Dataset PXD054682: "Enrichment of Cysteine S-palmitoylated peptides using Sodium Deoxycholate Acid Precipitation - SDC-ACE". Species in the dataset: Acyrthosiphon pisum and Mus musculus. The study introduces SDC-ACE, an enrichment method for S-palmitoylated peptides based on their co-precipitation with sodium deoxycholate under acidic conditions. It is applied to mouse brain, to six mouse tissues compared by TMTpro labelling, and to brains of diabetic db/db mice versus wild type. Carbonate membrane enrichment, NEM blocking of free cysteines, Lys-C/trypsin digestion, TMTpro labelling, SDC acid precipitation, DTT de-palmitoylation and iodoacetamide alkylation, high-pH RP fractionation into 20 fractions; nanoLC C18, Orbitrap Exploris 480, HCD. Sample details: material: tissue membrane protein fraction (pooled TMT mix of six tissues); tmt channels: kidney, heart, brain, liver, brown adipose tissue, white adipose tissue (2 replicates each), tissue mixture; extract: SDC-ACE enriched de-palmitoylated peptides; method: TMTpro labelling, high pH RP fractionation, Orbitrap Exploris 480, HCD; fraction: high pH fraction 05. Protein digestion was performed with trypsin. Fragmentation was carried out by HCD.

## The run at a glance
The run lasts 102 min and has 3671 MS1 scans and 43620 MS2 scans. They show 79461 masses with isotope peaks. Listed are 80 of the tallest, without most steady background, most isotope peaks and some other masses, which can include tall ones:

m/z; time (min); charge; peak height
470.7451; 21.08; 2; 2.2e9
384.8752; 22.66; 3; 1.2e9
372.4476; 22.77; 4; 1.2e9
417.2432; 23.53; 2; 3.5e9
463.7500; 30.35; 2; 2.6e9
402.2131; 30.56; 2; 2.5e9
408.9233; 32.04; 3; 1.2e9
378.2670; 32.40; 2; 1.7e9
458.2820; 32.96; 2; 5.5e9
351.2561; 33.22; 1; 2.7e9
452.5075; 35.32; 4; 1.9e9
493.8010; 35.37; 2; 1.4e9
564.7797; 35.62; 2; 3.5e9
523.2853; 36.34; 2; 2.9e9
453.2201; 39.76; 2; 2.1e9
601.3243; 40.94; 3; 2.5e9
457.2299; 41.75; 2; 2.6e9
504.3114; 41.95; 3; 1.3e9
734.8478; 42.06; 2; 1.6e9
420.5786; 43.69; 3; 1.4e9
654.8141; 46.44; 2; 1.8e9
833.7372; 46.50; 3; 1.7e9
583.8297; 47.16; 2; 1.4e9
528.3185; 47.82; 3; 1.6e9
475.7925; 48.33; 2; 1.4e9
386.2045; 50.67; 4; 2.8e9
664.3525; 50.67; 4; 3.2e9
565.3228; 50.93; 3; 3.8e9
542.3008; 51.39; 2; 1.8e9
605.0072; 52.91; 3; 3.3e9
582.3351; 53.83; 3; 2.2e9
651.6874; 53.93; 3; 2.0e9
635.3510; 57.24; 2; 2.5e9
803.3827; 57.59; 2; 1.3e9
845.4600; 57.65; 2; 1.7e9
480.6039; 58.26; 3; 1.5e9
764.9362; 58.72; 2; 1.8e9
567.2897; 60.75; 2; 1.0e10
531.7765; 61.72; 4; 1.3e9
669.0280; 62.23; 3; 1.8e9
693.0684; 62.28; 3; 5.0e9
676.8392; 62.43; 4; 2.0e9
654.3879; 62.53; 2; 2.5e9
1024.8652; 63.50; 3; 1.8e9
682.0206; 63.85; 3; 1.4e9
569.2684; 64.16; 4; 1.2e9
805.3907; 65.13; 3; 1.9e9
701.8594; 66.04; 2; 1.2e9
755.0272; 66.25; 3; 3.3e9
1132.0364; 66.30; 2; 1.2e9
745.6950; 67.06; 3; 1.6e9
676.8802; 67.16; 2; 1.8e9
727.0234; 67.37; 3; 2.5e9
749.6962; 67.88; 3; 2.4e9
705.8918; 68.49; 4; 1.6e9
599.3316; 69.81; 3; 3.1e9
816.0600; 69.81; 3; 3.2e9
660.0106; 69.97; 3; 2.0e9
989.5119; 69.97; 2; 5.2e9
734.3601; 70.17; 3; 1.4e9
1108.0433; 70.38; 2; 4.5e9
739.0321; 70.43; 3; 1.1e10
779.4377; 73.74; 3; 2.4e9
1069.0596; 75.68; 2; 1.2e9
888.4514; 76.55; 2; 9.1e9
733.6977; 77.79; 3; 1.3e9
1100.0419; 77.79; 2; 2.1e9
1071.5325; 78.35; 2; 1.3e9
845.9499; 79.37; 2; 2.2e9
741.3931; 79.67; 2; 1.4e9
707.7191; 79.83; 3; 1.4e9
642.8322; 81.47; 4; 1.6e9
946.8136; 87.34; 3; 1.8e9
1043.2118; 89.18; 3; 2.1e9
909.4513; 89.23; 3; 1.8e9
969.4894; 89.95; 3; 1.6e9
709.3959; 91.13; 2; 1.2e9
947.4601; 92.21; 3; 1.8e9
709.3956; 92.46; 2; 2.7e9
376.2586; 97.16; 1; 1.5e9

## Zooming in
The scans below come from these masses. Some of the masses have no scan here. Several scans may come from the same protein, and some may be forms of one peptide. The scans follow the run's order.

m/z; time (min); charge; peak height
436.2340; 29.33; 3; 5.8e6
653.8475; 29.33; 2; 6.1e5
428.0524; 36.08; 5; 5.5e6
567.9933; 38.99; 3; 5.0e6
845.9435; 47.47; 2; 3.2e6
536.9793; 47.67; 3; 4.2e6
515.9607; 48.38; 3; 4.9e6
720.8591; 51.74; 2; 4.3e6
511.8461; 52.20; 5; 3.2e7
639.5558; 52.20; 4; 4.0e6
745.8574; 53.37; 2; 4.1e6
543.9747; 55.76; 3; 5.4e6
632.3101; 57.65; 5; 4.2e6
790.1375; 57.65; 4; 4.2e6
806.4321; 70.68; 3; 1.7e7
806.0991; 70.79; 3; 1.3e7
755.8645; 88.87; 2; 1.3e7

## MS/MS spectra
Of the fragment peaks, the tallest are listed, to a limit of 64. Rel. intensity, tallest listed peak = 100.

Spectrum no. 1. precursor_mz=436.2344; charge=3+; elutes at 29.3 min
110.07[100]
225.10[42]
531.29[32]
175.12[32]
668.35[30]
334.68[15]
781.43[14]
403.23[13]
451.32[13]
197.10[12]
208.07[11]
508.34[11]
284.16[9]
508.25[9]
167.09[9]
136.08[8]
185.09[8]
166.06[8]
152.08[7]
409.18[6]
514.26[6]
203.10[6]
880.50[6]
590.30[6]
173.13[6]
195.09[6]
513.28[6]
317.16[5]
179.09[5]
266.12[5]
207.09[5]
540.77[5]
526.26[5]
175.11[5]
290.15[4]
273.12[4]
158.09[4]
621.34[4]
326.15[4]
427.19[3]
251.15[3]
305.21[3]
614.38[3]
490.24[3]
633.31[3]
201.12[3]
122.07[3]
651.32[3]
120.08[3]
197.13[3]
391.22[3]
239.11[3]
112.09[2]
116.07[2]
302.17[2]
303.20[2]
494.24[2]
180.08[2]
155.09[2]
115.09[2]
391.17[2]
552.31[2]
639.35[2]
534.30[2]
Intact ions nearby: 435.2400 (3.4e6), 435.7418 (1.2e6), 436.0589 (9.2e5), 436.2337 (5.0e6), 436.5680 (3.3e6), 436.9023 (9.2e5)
Possible sequences:
1. SHTTVIHQLDR - 99%
Protein: LETM1 domain-containing protein 1 (Letmd1, Q924L1)
Fragment ions: y1 at 175.12; y2 at 290.15; y3 at 403.23; y4 at 531.29; y5 at 668.35; y5 2+ at 334.68; y6 at 781.43; y6 2+ at 391.22; y7 at 880.50; b2 at 225.10; b3 at 326.15; b4 at 427.19; b5 at 526.26; b6 at 639.35; y1-NH3 at 158.09; y2-NH3 at 273.12; y4-H2O at 513.28; y4-NH3 at 514.26; y5-NH3 at 651.32; b2-H2O at 207.09; b4-H2O at 409.18; b5-H2O at 508.25; b6-H2O at 621.34; a2 at 197.10; int. TV-CO at 173.13; int. TT-CO at 175.11; int. TT-H2O at 185.09; int. TV at 201.12; int. TT at 203.10; int. HT at 239.11; int. IH at 251.15; int. HQ at 266.12; int. TTV-H2O at 284.16; int. TTV at 302.17; int. HQLD at 494.24; imm(H) at 110.07; imm(R-NH3) at 112.09

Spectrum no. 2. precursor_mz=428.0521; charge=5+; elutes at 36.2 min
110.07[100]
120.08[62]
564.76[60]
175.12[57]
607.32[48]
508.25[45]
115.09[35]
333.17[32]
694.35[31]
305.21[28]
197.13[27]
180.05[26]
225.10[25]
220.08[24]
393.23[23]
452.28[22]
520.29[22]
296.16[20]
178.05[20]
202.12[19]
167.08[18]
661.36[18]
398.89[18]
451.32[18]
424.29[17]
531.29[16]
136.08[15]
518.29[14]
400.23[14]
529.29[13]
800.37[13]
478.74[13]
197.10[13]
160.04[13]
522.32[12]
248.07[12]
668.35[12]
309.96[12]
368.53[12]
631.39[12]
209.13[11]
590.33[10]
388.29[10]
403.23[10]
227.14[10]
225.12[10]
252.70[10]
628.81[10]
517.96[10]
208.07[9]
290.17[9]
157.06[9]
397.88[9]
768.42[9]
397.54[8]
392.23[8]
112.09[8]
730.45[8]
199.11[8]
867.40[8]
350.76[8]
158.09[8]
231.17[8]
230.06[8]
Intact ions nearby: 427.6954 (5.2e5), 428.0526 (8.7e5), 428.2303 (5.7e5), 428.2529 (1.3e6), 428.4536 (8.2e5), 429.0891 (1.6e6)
Compared with scan 1, this peptide measures about 829.54 Da heavier. Shared peaks include scan 1's y1, y3, y4 and y5.
Possible sequences:
1. QRLK[+304.2071]SHTTVIHQLDR - 55%
2. other - 45%
Protein: LETM1 domain-containing protein 1 (Letmd1, Q924L1), if the peptide is right
Fragment ions: y1 at 175.12; y3 at 403.23; y3 2+ at 202.12; y4 at 531.29; y5 at 668.35; y1-NH3 at 158.09; imm(H) at 110.07; imm(R-NH3) at 112.09; cleaved tag at 305.21

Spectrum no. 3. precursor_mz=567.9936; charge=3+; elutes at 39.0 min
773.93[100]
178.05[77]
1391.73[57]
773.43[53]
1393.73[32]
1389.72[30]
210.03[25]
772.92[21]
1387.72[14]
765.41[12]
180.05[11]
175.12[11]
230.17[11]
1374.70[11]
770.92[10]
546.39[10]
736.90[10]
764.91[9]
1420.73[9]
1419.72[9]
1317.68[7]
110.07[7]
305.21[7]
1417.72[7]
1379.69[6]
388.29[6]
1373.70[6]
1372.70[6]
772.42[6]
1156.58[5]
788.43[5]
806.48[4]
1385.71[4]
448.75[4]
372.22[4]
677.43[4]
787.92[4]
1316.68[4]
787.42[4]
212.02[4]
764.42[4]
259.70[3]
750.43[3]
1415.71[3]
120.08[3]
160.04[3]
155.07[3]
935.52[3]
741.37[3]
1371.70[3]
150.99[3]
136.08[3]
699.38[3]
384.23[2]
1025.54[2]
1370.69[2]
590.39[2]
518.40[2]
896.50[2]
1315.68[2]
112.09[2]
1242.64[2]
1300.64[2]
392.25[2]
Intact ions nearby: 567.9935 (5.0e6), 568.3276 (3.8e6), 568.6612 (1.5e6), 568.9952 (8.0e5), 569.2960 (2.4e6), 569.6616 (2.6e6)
Possible sequences:
1. K[+304.2071]LMEEC[+57.0215]K[+304.2071]R - 70%
2. [+304.2071]-KLMEEC[+57.0215]K[+304.2071]R - 10%
3. other - 20%
Too few site-determining ions to place the modification firmly.
Protein: Vesicle-associated membrane protein-associated protein A (Vapa, Q9WV55), if the peptide is right
Fragment ions (first sequence): y1 at 175.12; y3 2+ at 384.23; y4 at 896.50; y4 2+ at 448.75; y5 at 1025.54; y6 at 1156.58; b2 at 546.39; b3 at 677.43; b4 at 806.48; b5 at 935.52; y2-NH3 at 590.39; y3-NH3 at 750.43; a2 at 518.40; imm(R-NH3) at 112.09; cleaved tag at 305.21

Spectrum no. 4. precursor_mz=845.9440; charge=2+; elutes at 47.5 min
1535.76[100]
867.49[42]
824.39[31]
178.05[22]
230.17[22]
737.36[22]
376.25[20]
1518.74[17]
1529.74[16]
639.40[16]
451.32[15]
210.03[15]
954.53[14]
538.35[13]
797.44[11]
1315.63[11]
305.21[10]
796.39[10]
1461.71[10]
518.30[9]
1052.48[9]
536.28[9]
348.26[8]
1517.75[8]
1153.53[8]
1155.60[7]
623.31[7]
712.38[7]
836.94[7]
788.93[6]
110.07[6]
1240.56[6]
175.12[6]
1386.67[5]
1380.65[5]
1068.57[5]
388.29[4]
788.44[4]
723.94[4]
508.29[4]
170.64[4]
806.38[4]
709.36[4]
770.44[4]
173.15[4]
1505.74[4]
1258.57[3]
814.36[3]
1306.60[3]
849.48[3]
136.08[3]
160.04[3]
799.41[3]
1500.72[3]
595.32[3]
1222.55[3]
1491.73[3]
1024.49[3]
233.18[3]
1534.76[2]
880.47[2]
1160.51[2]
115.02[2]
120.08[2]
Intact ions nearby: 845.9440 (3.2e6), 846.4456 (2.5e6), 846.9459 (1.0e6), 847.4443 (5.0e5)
Possible sequences:
1. [+304.2071]-AC[+57.0215]SNSPMTSK[+304.2071] - 99%
Protein: Sodium-dependent phosphate transport protein 2C (Slc34a3, Q80SU6)
Fragment ions: y1 at 451.32; y2 at 538.35; y3 at 639.40; y4 at 770.44; y5 at 867.49; y6 at 954.53; y7 at 1068.57; y8 at 1155.60; y9 at 1315.63; b1 at 376.25; b2 at 536.28; b3 at 623.31; b4 at 737.36; b5 at 824.39; b7 at 1052.48; b8 at 1153.53; b9 at 1240.56; y5-H2O at 849.48; b5-H2O at 806.38; b9-H2O at 1222.55; a1 at 348.26; a2 at 508.29; a3 at 595.32; a4 at 709.36; a5 at 796.39; a7 at 1024.49; p-H2O 2+ at 836.94; cleaved tag at 305.21

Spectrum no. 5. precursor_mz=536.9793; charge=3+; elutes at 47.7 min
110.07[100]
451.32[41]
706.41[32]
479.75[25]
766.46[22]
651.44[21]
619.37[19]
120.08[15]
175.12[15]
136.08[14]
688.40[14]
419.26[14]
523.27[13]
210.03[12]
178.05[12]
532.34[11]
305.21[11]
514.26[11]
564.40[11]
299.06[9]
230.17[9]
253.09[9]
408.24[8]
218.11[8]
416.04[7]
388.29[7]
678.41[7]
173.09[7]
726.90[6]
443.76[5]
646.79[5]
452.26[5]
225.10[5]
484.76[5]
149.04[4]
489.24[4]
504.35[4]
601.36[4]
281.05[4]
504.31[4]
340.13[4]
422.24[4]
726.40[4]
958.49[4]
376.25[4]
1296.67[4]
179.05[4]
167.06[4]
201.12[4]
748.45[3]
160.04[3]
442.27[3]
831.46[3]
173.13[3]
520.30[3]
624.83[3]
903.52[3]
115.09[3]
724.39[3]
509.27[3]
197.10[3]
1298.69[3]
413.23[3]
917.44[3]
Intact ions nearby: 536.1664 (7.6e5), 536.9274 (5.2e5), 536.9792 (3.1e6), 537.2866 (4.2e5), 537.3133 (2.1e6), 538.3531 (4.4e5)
Possible sequences:
1. [+304.2071]-NLSSHDSIK[+304.2071] - 99%
Protein: Catenin delta-1 (Ctnnd1, P30999)
Fragment ions: y1 at 451.32; y2 at 564.40; y3 at 651.44; y4 at 766.46; y5 at 903.52; y5 2+ at 452.26; b1 at 419.26; b2 at 532.34; b3 at 619.37; b4 at 706.41; b5 2+ at 422.24; b6 at 958.49; b6 2+ at 479.75; b7 2+ at 523.27; y4-H2O at 748.45; b3-H2O at 601.36; b4-H2O at 688.40; b5-H2O 2+ at 413.23; b7-H2O 2+ at 514.26; a2 at 504.35; a4 at 678.41; int. LS-CO at 173.13; int. SH-CO at 197.10; int. LS at 201.12; int. SH at 225.10; int. HD at 253.09; int. SHD at 340.13; imm(H) at 110.07; cleaved tag at 305.21

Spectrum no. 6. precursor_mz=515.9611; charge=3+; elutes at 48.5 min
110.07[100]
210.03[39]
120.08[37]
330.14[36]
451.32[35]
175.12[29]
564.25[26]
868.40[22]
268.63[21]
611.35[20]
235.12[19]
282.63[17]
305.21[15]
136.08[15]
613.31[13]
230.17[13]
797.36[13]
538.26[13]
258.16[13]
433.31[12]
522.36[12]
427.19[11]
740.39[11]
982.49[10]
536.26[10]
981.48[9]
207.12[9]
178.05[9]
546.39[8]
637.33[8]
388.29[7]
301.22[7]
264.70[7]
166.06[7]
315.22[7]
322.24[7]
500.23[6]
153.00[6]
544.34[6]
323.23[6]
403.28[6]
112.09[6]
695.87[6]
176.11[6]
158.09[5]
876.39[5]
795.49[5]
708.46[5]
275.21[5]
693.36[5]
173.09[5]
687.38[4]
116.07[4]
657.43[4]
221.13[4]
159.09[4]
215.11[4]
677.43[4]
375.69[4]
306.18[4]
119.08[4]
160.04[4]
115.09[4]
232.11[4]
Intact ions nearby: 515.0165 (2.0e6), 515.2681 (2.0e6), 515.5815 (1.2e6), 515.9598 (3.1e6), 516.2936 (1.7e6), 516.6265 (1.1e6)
Possible sequences:
1. K[+304.2071]LMEEC[+57.0215]K[+304.2071] - 60%
2. [+304.2071]-KLMEEC[+57.0215]K[+304.2071] - 10%
3. other - 30%
Too few site-determining ions to place the modification firmly.
Protein: Vesicle-associated membrane protein-associated protein A (Vapa, Q9WV55), if the peptide is right
Fragment ions (first sequence): y1 at 451.32; y2 at 611.35; y2 2+ at 306.18; y3 at 740.39; b2 at 546.39; b3 at 677.43; y1-H2O at 433.31; b2-H2O 2+ at 264.70; cleaved tag at 305.21

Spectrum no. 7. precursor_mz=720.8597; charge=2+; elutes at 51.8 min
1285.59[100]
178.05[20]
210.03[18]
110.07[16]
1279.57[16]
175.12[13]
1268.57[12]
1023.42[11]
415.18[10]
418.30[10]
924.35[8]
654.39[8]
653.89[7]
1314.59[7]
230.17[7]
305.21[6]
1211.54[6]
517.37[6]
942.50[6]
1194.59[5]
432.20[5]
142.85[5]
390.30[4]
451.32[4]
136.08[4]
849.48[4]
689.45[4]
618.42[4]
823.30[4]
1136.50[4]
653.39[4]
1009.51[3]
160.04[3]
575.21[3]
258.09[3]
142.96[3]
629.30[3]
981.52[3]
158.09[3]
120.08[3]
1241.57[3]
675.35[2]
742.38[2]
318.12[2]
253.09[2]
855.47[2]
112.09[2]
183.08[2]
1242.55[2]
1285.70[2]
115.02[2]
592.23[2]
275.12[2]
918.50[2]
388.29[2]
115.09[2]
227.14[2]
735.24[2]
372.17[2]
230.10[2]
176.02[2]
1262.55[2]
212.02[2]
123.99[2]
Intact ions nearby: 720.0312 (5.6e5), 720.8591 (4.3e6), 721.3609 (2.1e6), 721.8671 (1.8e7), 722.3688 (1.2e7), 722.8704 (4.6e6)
Possible sequences:
1. [+304.2071]-LVTAC[+57.0215]C[+57.0215]PC[+57.0215]R - 99%
Protein: Sodium-dependent phosphate transport protein 2C (Slc34a3, Q80SU6)
Fragment ions: y1 at 175.12; y3 at 432.20; y4 at 592.23; y6 at 823.30; y7 at 924.35; y8 at 1023.42; b1 at 418.30; b2 at 517.37; b3 at 618.42; b4 at 689.45; b5 at 849.48; b6 at 1009.51; y1-NH3 at 158.09; y2-NH3 at 318.12; y3-NH3 at 415.18; y4-NH3 at 575.21; y5-NH3 at 735.24; a1 at 390.30; a6 at 981.52; imm(R-NH3) at 112.09; cleaved tag at 305.21

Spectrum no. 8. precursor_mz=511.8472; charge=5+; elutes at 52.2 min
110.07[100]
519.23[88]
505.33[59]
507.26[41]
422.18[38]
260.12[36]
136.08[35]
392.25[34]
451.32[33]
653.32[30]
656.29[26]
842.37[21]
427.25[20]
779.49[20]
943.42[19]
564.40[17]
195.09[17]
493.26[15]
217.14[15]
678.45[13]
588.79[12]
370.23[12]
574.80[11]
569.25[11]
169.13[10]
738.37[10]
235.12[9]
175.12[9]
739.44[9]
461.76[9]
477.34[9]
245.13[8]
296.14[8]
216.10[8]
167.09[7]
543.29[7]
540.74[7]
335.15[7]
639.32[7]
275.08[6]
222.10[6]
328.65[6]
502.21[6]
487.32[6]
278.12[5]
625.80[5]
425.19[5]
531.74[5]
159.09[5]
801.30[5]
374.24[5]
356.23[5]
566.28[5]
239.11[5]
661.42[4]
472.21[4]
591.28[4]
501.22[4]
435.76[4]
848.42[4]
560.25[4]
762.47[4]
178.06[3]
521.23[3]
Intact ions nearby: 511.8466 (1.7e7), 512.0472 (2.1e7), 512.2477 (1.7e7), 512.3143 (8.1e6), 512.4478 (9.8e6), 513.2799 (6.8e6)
Possible sequences:
1. [+304.2071]-SIPHNC[+57.0215]YEIGHTWHPSC[+57.0215]R - 99%
Protein: Transmembrane protein 135 (Tmem135, Q9CYV5)
Fragment ions: y1 at 175.12; y2 at 335.15; y3 at 422.18; y4 at 519.23; y4 2+ at 260.12; y5 at 656.29; y5 2+ at 328.65; y6 at 842.37; y7 at 943.42; y7 2+ at 472.21; y8 2+ at 540.74; y9 2+ at 569.25; y10 2+ at 625.80; b1 at 392.25; b2 at 505.33; b4 at 739.44; b4 2+ at 370.23; b5 2+ at 427.25; b6 2+ at 507.26; b7 2+ at 588.79; b8 2+ at 653.32; b10 2+ at 738.37; y4-H2O at 501.22; y4-NH3 at 502.21; y8-H2O 2+ at 531.74; y9-H2O 2+ at 560.25; b2-H2O at 487.32; b12-H2O 2+ at 848.42; a2 at 477.34; int. GH-CO at 167.09; int. GH at 195.09; int. PH at 235.12; int. HT at 239.11; int. NC[+57.0215] at 275.08; int. GHT-H2O at 278.12; int. GHT at 296.14; int. HTW at 425.19; int. PHNC[+57.0215]YE at 801.30; imm(H) at 110.07; imm(Y) at 136.08; imm(W) at 159.09

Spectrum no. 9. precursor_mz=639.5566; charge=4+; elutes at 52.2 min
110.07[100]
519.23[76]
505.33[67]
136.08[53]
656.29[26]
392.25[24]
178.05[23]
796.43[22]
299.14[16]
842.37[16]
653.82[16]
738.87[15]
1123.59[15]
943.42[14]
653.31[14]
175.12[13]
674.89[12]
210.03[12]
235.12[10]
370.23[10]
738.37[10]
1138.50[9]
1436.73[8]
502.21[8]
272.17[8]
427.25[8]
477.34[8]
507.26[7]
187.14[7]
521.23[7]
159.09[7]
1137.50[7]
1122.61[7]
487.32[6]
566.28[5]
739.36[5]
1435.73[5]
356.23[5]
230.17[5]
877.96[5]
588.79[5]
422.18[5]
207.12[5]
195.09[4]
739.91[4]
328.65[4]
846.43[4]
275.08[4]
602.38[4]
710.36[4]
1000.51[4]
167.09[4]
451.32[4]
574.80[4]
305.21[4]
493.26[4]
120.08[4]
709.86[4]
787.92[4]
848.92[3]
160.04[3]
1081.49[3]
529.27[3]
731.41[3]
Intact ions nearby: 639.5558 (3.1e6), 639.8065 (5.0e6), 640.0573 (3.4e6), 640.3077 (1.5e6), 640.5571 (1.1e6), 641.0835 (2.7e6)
The same neutral mass as scan 8, at another charge and at about the same time. Shared peaks include scan 8's b10 2+, y1, y3, y4, y5, y5 2+, y6 and y7.
Possible sequences:
1. [+304.2071]-SIPHNC[+57.0215]YEIGHTWHPSC[+57.0215]R - 99%
Protein: Transmembrane protein 135 (Tmem135, Q9CYV5)
Fragment ions: y1 at 175.12; y3 at 422.18; y4 at 519.23; y5 at 656.29; y5 2+ at 328.65; y6 at 842.37; y7 at 943.42; y9 at 1137.50; b1 at 392.25; b2 at 505.33; b3 at 602.38; b4 2+ at 370.23; b5 2+ at 427.25; b6 2+ at 507.26; b7 2+ at 588.79; b8 2+ at 653.31; b9 2+ at 709.86; b10 2+ at 738.37; y4-NH3 at 502.21; b2-H2O at 487.32; a2 at 477.34; int. GH-CO at 167.09; int. GH at 195.09; int. PH-CO at 207.12; int. PH at 235.12; int. NC[+57.0215] at 275.08; imm(H) at 110.07; imm(Y) at 136.08; imm(W) at 159.09; cleaved tag at 305.21; b8 2+ iso1 at 653.82; b9 2+ iso1 at 710.36; b10 2+ iso1 at 738.87; y9 iso1 at 1138.50

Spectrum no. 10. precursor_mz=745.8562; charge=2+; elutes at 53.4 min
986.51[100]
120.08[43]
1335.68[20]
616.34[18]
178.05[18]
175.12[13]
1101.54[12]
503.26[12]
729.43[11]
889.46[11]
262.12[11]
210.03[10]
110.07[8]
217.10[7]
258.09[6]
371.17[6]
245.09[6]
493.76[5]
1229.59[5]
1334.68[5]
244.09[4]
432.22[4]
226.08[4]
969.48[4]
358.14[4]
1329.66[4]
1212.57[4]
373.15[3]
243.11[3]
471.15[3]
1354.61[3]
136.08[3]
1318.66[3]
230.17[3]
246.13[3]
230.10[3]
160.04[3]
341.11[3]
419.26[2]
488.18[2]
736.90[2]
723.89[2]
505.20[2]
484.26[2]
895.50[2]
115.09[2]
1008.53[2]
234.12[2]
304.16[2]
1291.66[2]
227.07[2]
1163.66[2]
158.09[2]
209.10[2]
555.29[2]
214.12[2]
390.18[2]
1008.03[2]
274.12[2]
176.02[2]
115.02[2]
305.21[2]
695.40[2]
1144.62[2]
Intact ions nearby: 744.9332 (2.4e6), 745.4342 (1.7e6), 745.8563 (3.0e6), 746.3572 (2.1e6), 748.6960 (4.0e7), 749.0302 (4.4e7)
Possible sequences:
1. FNQDPC[+57.0215]ILAQER - 99%
Protein: Isoform 2 of Butyrophilin-like protein 10 (Btnl10, Q9JK39-2)
Fragment ions: y1 at 175.12; y2 at 304.16; y3 at 432.22; y4 at 503.26; y5 at 616.34; y6 at 729.43; y7 at 889.46; y8 at 986.51; y8 2+ at 493.76; y9 at 1101.54; y10 at 1229.59; b2 at 262.12; b3 at 390.18; b4 at 505.20; y1-NH3 at 158.09; y8-NH3 at 969.48; y10-NH3 at 1212.57; b2-NH3 at 245.09; b3-NH3 at 373.15; b4-NH3 at 488.18; a2 at 234.12; int. PC[+57.0215]-CO at 230.10; int. NQ at 243.11; int. QD at 244.09; int. C[+57.0215]I-CO at 246.13; int. PC[+57.0215] at 258.09; int. C[+57.0215]I at 274.12; int. NQD at 358.14; int. PC[+57.0215]I at 371.17; int. PC[+57.0215]IL at 484.26; int. PC[+57.0215]ILA at 555.29; imm(F) at 120.08

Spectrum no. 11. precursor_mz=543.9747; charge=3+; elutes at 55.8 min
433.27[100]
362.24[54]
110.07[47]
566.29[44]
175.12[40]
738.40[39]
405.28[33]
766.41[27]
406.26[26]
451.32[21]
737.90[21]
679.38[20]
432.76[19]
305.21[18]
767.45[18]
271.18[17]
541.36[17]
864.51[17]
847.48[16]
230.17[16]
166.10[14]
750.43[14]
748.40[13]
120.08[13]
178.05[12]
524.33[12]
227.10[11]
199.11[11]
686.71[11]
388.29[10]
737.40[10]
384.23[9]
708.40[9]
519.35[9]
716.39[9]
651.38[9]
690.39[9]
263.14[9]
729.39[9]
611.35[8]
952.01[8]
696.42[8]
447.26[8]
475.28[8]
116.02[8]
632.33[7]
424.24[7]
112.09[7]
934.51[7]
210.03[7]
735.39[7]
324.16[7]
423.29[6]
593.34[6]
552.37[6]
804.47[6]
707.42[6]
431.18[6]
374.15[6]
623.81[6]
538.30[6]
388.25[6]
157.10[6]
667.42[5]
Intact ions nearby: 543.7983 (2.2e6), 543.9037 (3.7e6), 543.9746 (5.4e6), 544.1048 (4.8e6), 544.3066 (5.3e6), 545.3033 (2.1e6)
Possible sequences:
1. [+304.2071]-TC[+57.0215]LSPPEPLRR - 99%
Protein: Isoform 2 of Butyrophilin-like protein 10 (Btnl10, Q9JK39-2)
Fragment ions: y1 at 175.12; y4 at 541.36; y4 2+ at 271.18; y6 at 767.45; y6 2+ at 384.23; y7 at 864.51; y7 2+ at 432.76; b1 at 406.26; b2 at 566.29; b3 at 679.38; b4 at 766.41; y4-NH3 at 524.33; y6-NH3 at 750.43; y7-NH3 at 847.48; y7-NH3 2+ at 424.24; y8-NH3 at 934.51; b4-H2O at 748.40; a3 at 651.38; p-NH3 3+ at 538.30; int. PPE at 324.16; int. PEPLR at 593.34; int. PPEPLR at 690.39; imm(R-NH3) at 112.09; cleaved tag at 305.21

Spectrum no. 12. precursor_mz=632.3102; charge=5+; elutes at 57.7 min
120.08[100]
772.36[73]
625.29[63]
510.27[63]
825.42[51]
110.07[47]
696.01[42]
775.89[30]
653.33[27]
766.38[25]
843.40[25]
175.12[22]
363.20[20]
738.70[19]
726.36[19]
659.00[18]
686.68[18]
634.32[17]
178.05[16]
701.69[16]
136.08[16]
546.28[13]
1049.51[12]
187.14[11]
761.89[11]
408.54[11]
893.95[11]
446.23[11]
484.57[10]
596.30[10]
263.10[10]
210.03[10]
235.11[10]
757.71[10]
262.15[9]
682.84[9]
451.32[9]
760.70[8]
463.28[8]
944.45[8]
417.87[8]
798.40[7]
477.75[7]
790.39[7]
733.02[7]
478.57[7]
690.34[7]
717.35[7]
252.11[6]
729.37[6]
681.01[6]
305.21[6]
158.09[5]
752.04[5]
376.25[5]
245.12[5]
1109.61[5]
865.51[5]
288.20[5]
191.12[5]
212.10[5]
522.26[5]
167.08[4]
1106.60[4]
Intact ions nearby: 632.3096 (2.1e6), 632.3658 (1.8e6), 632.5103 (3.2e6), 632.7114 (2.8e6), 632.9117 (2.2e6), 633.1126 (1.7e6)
Possible sequences:
1. [+304.2071]-ASYGDRHC[+57.0215]ISVVHNGQQTAFDFTSR - 99%
Protein: LLGL scribble cell polarity complex component 2 (Llgl2, Q3TJ91)
Fragment ions: y1 at 175.12; y2 at 262.15; y3 at 363.20; y4 at 510.27; y5 at 625.29; y6 at 772.36; y7 at 843.40; y8 at 944.45; b1 at 376.25; b2 at 463.28; b5 at 798.40; b6 2+ at 477.75; b7 2+ at 546.28; b8 3+ at 417.87; b9 2+ at 682.84; b10 2+ at 726.36; b10 3+ at 484.57; b11 2+ at 775.89; b12 2+ at 825.42; b13 2+ at 893.95; b13 3+ at 596.30; b14 3+ at 634.32; b15 3+ at 653.33; b16 3+ at 696.01; b17 3+ at 738.70; y1-NH3 at 158.09; y2-NH3 at 245.12; b10-H2O 2+ at 717.35; int. FD-CO at 235.11; int. HN at 252.11; int. FD at 263.10; imm(H) at 110.07; imm(F) at 120.08; imm(Y) at 136.08; cleaved tag at 305.21

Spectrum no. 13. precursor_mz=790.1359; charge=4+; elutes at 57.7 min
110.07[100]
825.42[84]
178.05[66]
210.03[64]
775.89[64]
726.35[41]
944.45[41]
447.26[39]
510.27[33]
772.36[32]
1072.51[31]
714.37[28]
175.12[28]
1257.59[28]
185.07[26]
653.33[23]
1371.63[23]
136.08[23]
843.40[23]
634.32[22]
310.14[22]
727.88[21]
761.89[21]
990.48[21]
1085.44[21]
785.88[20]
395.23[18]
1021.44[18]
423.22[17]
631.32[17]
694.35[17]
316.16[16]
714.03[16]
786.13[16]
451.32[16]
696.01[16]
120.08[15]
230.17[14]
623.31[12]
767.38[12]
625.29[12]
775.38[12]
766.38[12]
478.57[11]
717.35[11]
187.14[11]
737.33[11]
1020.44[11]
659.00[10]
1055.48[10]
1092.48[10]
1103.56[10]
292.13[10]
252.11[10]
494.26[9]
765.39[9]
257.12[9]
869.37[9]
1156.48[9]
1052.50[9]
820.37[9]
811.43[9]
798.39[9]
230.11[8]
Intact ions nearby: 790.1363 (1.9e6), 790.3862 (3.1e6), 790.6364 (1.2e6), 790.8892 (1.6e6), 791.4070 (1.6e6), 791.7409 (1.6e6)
The same neutral mass as scan 12, in a different charge state and at about the same time. Recurring here: scan 12's b15 3+, b16 3+, y1, y4, y5, y6, y7 and y8.
Possible sequences:
1. [+304.2071]-ASYGDRHC[+57.0215]ISVVHNGQQTAFDFTSR - 99%
Protein: LLGL scribble cell polarity complex component 2 (Llgl2, Q3TJ91)
Fragment ions: y1 at 175.12; y4 at 510.27; y5 at 625.29; y6 at 772.36; y7 at 843.40; y8 at 944.45; y9 at 1072.51; y11 at 1257.59; y12 at 1371.63; b5 at 798.39; b10 2+ at 726.35; b11 2+ at 775.89; b12 2+ at 825.42; b14 3+ at 634.32; b15 3+ at 653.33; b16 3+ at 696.01; y9-NH3 at 1055.48; b10-H2O 2+ at 717.35; p-NH3 4+ at 785.88; int. QT at 230.11; int. HN at 252.11; int. QQ at 257.12; imm(H) at 110.07; imm(F) at 120.08; imm(Y) at 136.08; p-NH3 4+ iso1 at 786.13

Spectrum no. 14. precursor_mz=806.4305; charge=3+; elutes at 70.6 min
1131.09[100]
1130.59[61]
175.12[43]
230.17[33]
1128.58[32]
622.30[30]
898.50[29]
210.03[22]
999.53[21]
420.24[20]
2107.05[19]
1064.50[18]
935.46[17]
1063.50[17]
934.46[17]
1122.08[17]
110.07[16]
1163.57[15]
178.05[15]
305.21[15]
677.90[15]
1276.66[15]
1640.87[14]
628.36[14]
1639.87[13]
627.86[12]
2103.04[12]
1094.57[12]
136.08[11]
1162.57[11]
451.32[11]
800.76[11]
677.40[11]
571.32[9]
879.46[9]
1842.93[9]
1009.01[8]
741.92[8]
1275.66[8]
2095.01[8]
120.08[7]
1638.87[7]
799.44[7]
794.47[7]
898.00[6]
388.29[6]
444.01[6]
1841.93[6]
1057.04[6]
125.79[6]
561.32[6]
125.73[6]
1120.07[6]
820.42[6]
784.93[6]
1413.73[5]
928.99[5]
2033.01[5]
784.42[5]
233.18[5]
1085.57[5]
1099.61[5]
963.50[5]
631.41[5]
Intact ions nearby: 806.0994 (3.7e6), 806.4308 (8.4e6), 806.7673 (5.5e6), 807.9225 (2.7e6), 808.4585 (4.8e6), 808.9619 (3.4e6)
Possible sequences:
1. [+304.2071]-DSDSK[+304.2071]LVEN[+0.9840]C[+57.0215]VC[+57.0215]LLR - 90%
Protein: Catenin delta-1 (Ctnnd1, P30999)
Fragment ions: y1 at 175.12; y4 at 561.32; y6 at 820.42; y7 at 935.46; y8 at 1064.50; y9 at 1163.57; y10 at 1276.66; y12 2+ at 898.50; y14 2+ at 999.53; b1 at 420.24; b3 at 622.30; b5 2+ at 571.32; b6 2+ at 627.86; b7 2+ at 677.40; b8 2+ at 741.92; b9 2+ at 799.44; b10 2+ at 879.46; b11 2+ at 928.99; b12 2+ at 1009.01; b14 2+ at 1122.08; b13-NH3 2+ at 1057.04; p-NH3 3+ at 800.76; cleaved tag at 305.21; b6 2+ iso1 at 628.36; b7 2+ iso1 at 677.90

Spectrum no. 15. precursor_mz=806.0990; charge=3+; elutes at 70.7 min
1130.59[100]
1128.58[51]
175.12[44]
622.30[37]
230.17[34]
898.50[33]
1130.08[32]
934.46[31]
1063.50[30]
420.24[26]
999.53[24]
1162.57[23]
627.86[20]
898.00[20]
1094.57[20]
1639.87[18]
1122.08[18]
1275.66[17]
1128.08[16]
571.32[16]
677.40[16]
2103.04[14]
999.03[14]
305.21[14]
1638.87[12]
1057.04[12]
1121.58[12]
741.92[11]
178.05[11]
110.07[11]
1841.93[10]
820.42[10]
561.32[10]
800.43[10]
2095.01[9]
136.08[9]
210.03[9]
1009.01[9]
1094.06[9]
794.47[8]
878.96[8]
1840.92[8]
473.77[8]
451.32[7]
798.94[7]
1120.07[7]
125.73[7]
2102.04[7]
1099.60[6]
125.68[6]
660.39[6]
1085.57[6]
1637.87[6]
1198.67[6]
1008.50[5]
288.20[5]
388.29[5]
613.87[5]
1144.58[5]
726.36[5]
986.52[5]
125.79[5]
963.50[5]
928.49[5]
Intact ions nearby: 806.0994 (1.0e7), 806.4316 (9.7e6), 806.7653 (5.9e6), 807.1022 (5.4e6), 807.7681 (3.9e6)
Relative to scan 14, this peptide measures about 0.99 Da lighter. Shared peaks include that scan's b3, b5 2+, b6 2+, b7 2+, b8 2+, y1, y4 and y6. Shifted by that mass, divided by the ion's charge: scan 14's b9 2+ to 798.94, b10 2+ to 878.96, b11 2+ to 928.49, b12 2+ to 1008.50, y7 to 934.46.
Possible sequences:
1. [+304.2071]-DSDSK[+304.2071]LVENC[+57.0215]VC[+57.0215]LLR - 99%
Protein: Catenin delta-1 (Ctnnd1, P30999)
Fragment ions: y1 at 175.12; y2 at 288.20; y4 at 561.32; y5 at 660.39; y6 at 820.42; y7 at 934.46; y8 at 1063.50; y9 at 1162.57; y10 at 1275.66; y12 2+ at 898.00; y14 2+ at 999.03; b1 at 420.24; b3 at 622.30; b5 2+ at 571.32; b6 2+ at 627.86; b7 2+ at 677.40; b8 2+ at 741.92; b9 2+ at 798.94; b10 2+ at 878.96; b11 2+ at 928.49; b12 2+ at 1008.50; p-NH3 3+ at 800.43; cleaved tag at 305.21; y12 2+ iso1 at 898.50; y14 2+ iso1 at 999.53; b12 2+ iso1 at 1009.01

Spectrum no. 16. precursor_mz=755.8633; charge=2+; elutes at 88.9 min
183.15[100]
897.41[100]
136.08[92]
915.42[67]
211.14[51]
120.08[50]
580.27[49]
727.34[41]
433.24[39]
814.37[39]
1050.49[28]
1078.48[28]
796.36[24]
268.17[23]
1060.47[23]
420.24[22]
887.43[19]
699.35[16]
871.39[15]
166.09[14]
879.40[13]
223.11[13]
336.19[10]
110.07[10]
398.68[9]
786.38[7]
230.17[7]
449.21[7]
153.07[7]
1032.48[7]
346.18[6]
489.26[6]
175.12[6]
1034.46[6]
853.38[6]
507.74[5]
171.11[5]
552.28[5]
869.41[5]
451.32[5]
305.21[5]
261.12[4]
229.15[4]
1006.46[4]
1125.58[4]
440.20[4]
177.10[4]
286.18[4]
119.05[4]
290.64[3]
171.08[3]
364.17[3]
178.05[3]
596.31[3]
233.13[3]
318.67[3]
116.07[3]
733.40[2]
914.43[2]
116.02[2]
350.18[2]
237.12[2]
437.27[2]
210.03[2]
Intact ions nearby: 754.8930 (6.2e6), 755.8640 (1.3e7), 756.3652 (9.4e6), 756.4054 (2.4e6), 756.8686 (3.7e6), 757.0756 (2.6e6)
Possible sequences:
1. [+304.2071]-DC[+57.0215]FSTYPLGF - 99%
Protein: LETM1 domain-containing protein 1 (Letmd1, Q924L1)
Fragment ions: y1 at 166.09; y2 at 223.11; y3 at 336.19; y4 at 433.24; y5 at 596.31; b1 at 420.24; b2 at 580.27; b3 at 727.34; b4 at 814.37; b5 at 915.42; b6 at 1078.48; b4-H2O at 796.36; b5-H2O at 897.41; b6-H2O at 1060.47; a2 at 552.28; a3 at 699.35; a4 at 786.38; a5 at 887.43; a6 at 1050.49; int. LG at 171.11; int. PL-CO at 183.15; int. PL at 211.14; int. YP-CO at 233.13; int. YP at 261.12; int. PLG at 268.17; imm(F) at 120.08; imm(Y) at 136.08; cleaved tag at 305.21

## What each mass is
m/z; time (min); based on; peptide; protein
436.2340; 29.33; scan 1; SHTTVIHQLDR; Letmd1
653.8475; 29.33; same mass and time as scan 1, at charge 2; SHTTVIHQLDR; Letmd1
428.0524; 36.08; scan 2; QRLK[+304.2071]SHTTVIHQLDR (uncertain); Letmd1, if the peptide is right
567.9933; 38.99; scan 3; K[+304.2071]LMEEC[+57.0215]K[+304.2071]R (uncertain); Vapa, if the peptide is right
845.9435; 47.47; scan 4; [+304.2071]-AC[+57.0215]SNSPMTSK[+304.2071]; Slc34a3
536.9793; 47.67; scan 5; [+304.2071]-NLSSHDSIK[+304.2071]; Ctnnd1
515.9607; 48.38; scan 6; K[+304.2071]LMEEC[+57.0215]K[+304.2071] (uncertain); Vapa, if the peptide is right
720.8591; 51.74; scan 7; [+304.2071]-LVTAC[+57.0215]C[+57.0215]PC[+57.0215]R; Slc34a3
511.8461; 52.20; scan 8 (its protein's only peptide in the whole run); [+304.2071]-SIPHNC[+57.0215]YEIGHTWHPSC[+57.0215]R; Tmem135 (rests on one peptide)
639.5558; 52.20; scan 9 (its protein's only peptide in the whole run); [+304.2071]-SIPHNC[+57.0215]YEIGHTWHPSC[+57.0215]R; Tmem135 (rests on one peptide)
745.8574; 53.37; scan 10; FNQDPC[+57.0215]ILAQER; Btnl10
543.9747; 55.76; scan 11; [+304.2071]-TC[+57.0215]LSPPEPLRR; Btnl10
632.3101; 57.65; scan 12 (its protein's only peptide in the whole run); [+304.2071]-ASYGDRHC[+57.0215]ISVVHNGQQTAFDFTSR; Llgl2 (rests on one peptide)
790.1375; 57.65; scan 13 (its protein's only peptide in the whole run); [+304.2071]-ASYGDRHC[+57.0215]ISVVHNGQQTAFDFTSR; Llgl2 (rests on one peptide)
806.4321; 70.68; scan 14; [+304.2071]-DSDSK[+304.2071]LVEN[+0.9840]C[+57.0215]VC[+57.0215]LLR; Ctnnd1
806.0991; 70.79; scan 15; [+304.2071]-DSDSK[+304.2071]LVENC[+57.0215]VC[+57.0215]LLR; Ctnnd1
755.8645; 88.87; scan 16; [+304.2071]-DC[+57.0215]FSTYPLGF; Letmd1

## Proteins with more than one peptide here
- Scans 1 and 16: 2 peptides of LETM1 domain-containing protein 1 (Letmd1, Q924L1). These scans cover residues 237-246 and 278-288 of its 360 residues. Scan 2 may belong here too.
- Scans 4 and 7: 2 peptides of Sodium-dependent phosphate transport protein 2C (Slc34a3, Q80SU6). These scans cover residues 567-585 of its 601 residues.
- Scans 5, 14 and 15: 2 peptides of Catenin delta-1 (Ctnnd1, P30999). These scans cover residues 478-486 and 570-584 of its 938 residues.
- Scans 10 and 11: 2 peptides of Isoform 2 of Butyrophilin-like protein 10 (Btnl10, Q9JK39-2). These scans cover residues 339-350 and 409-419 of its 492 residues.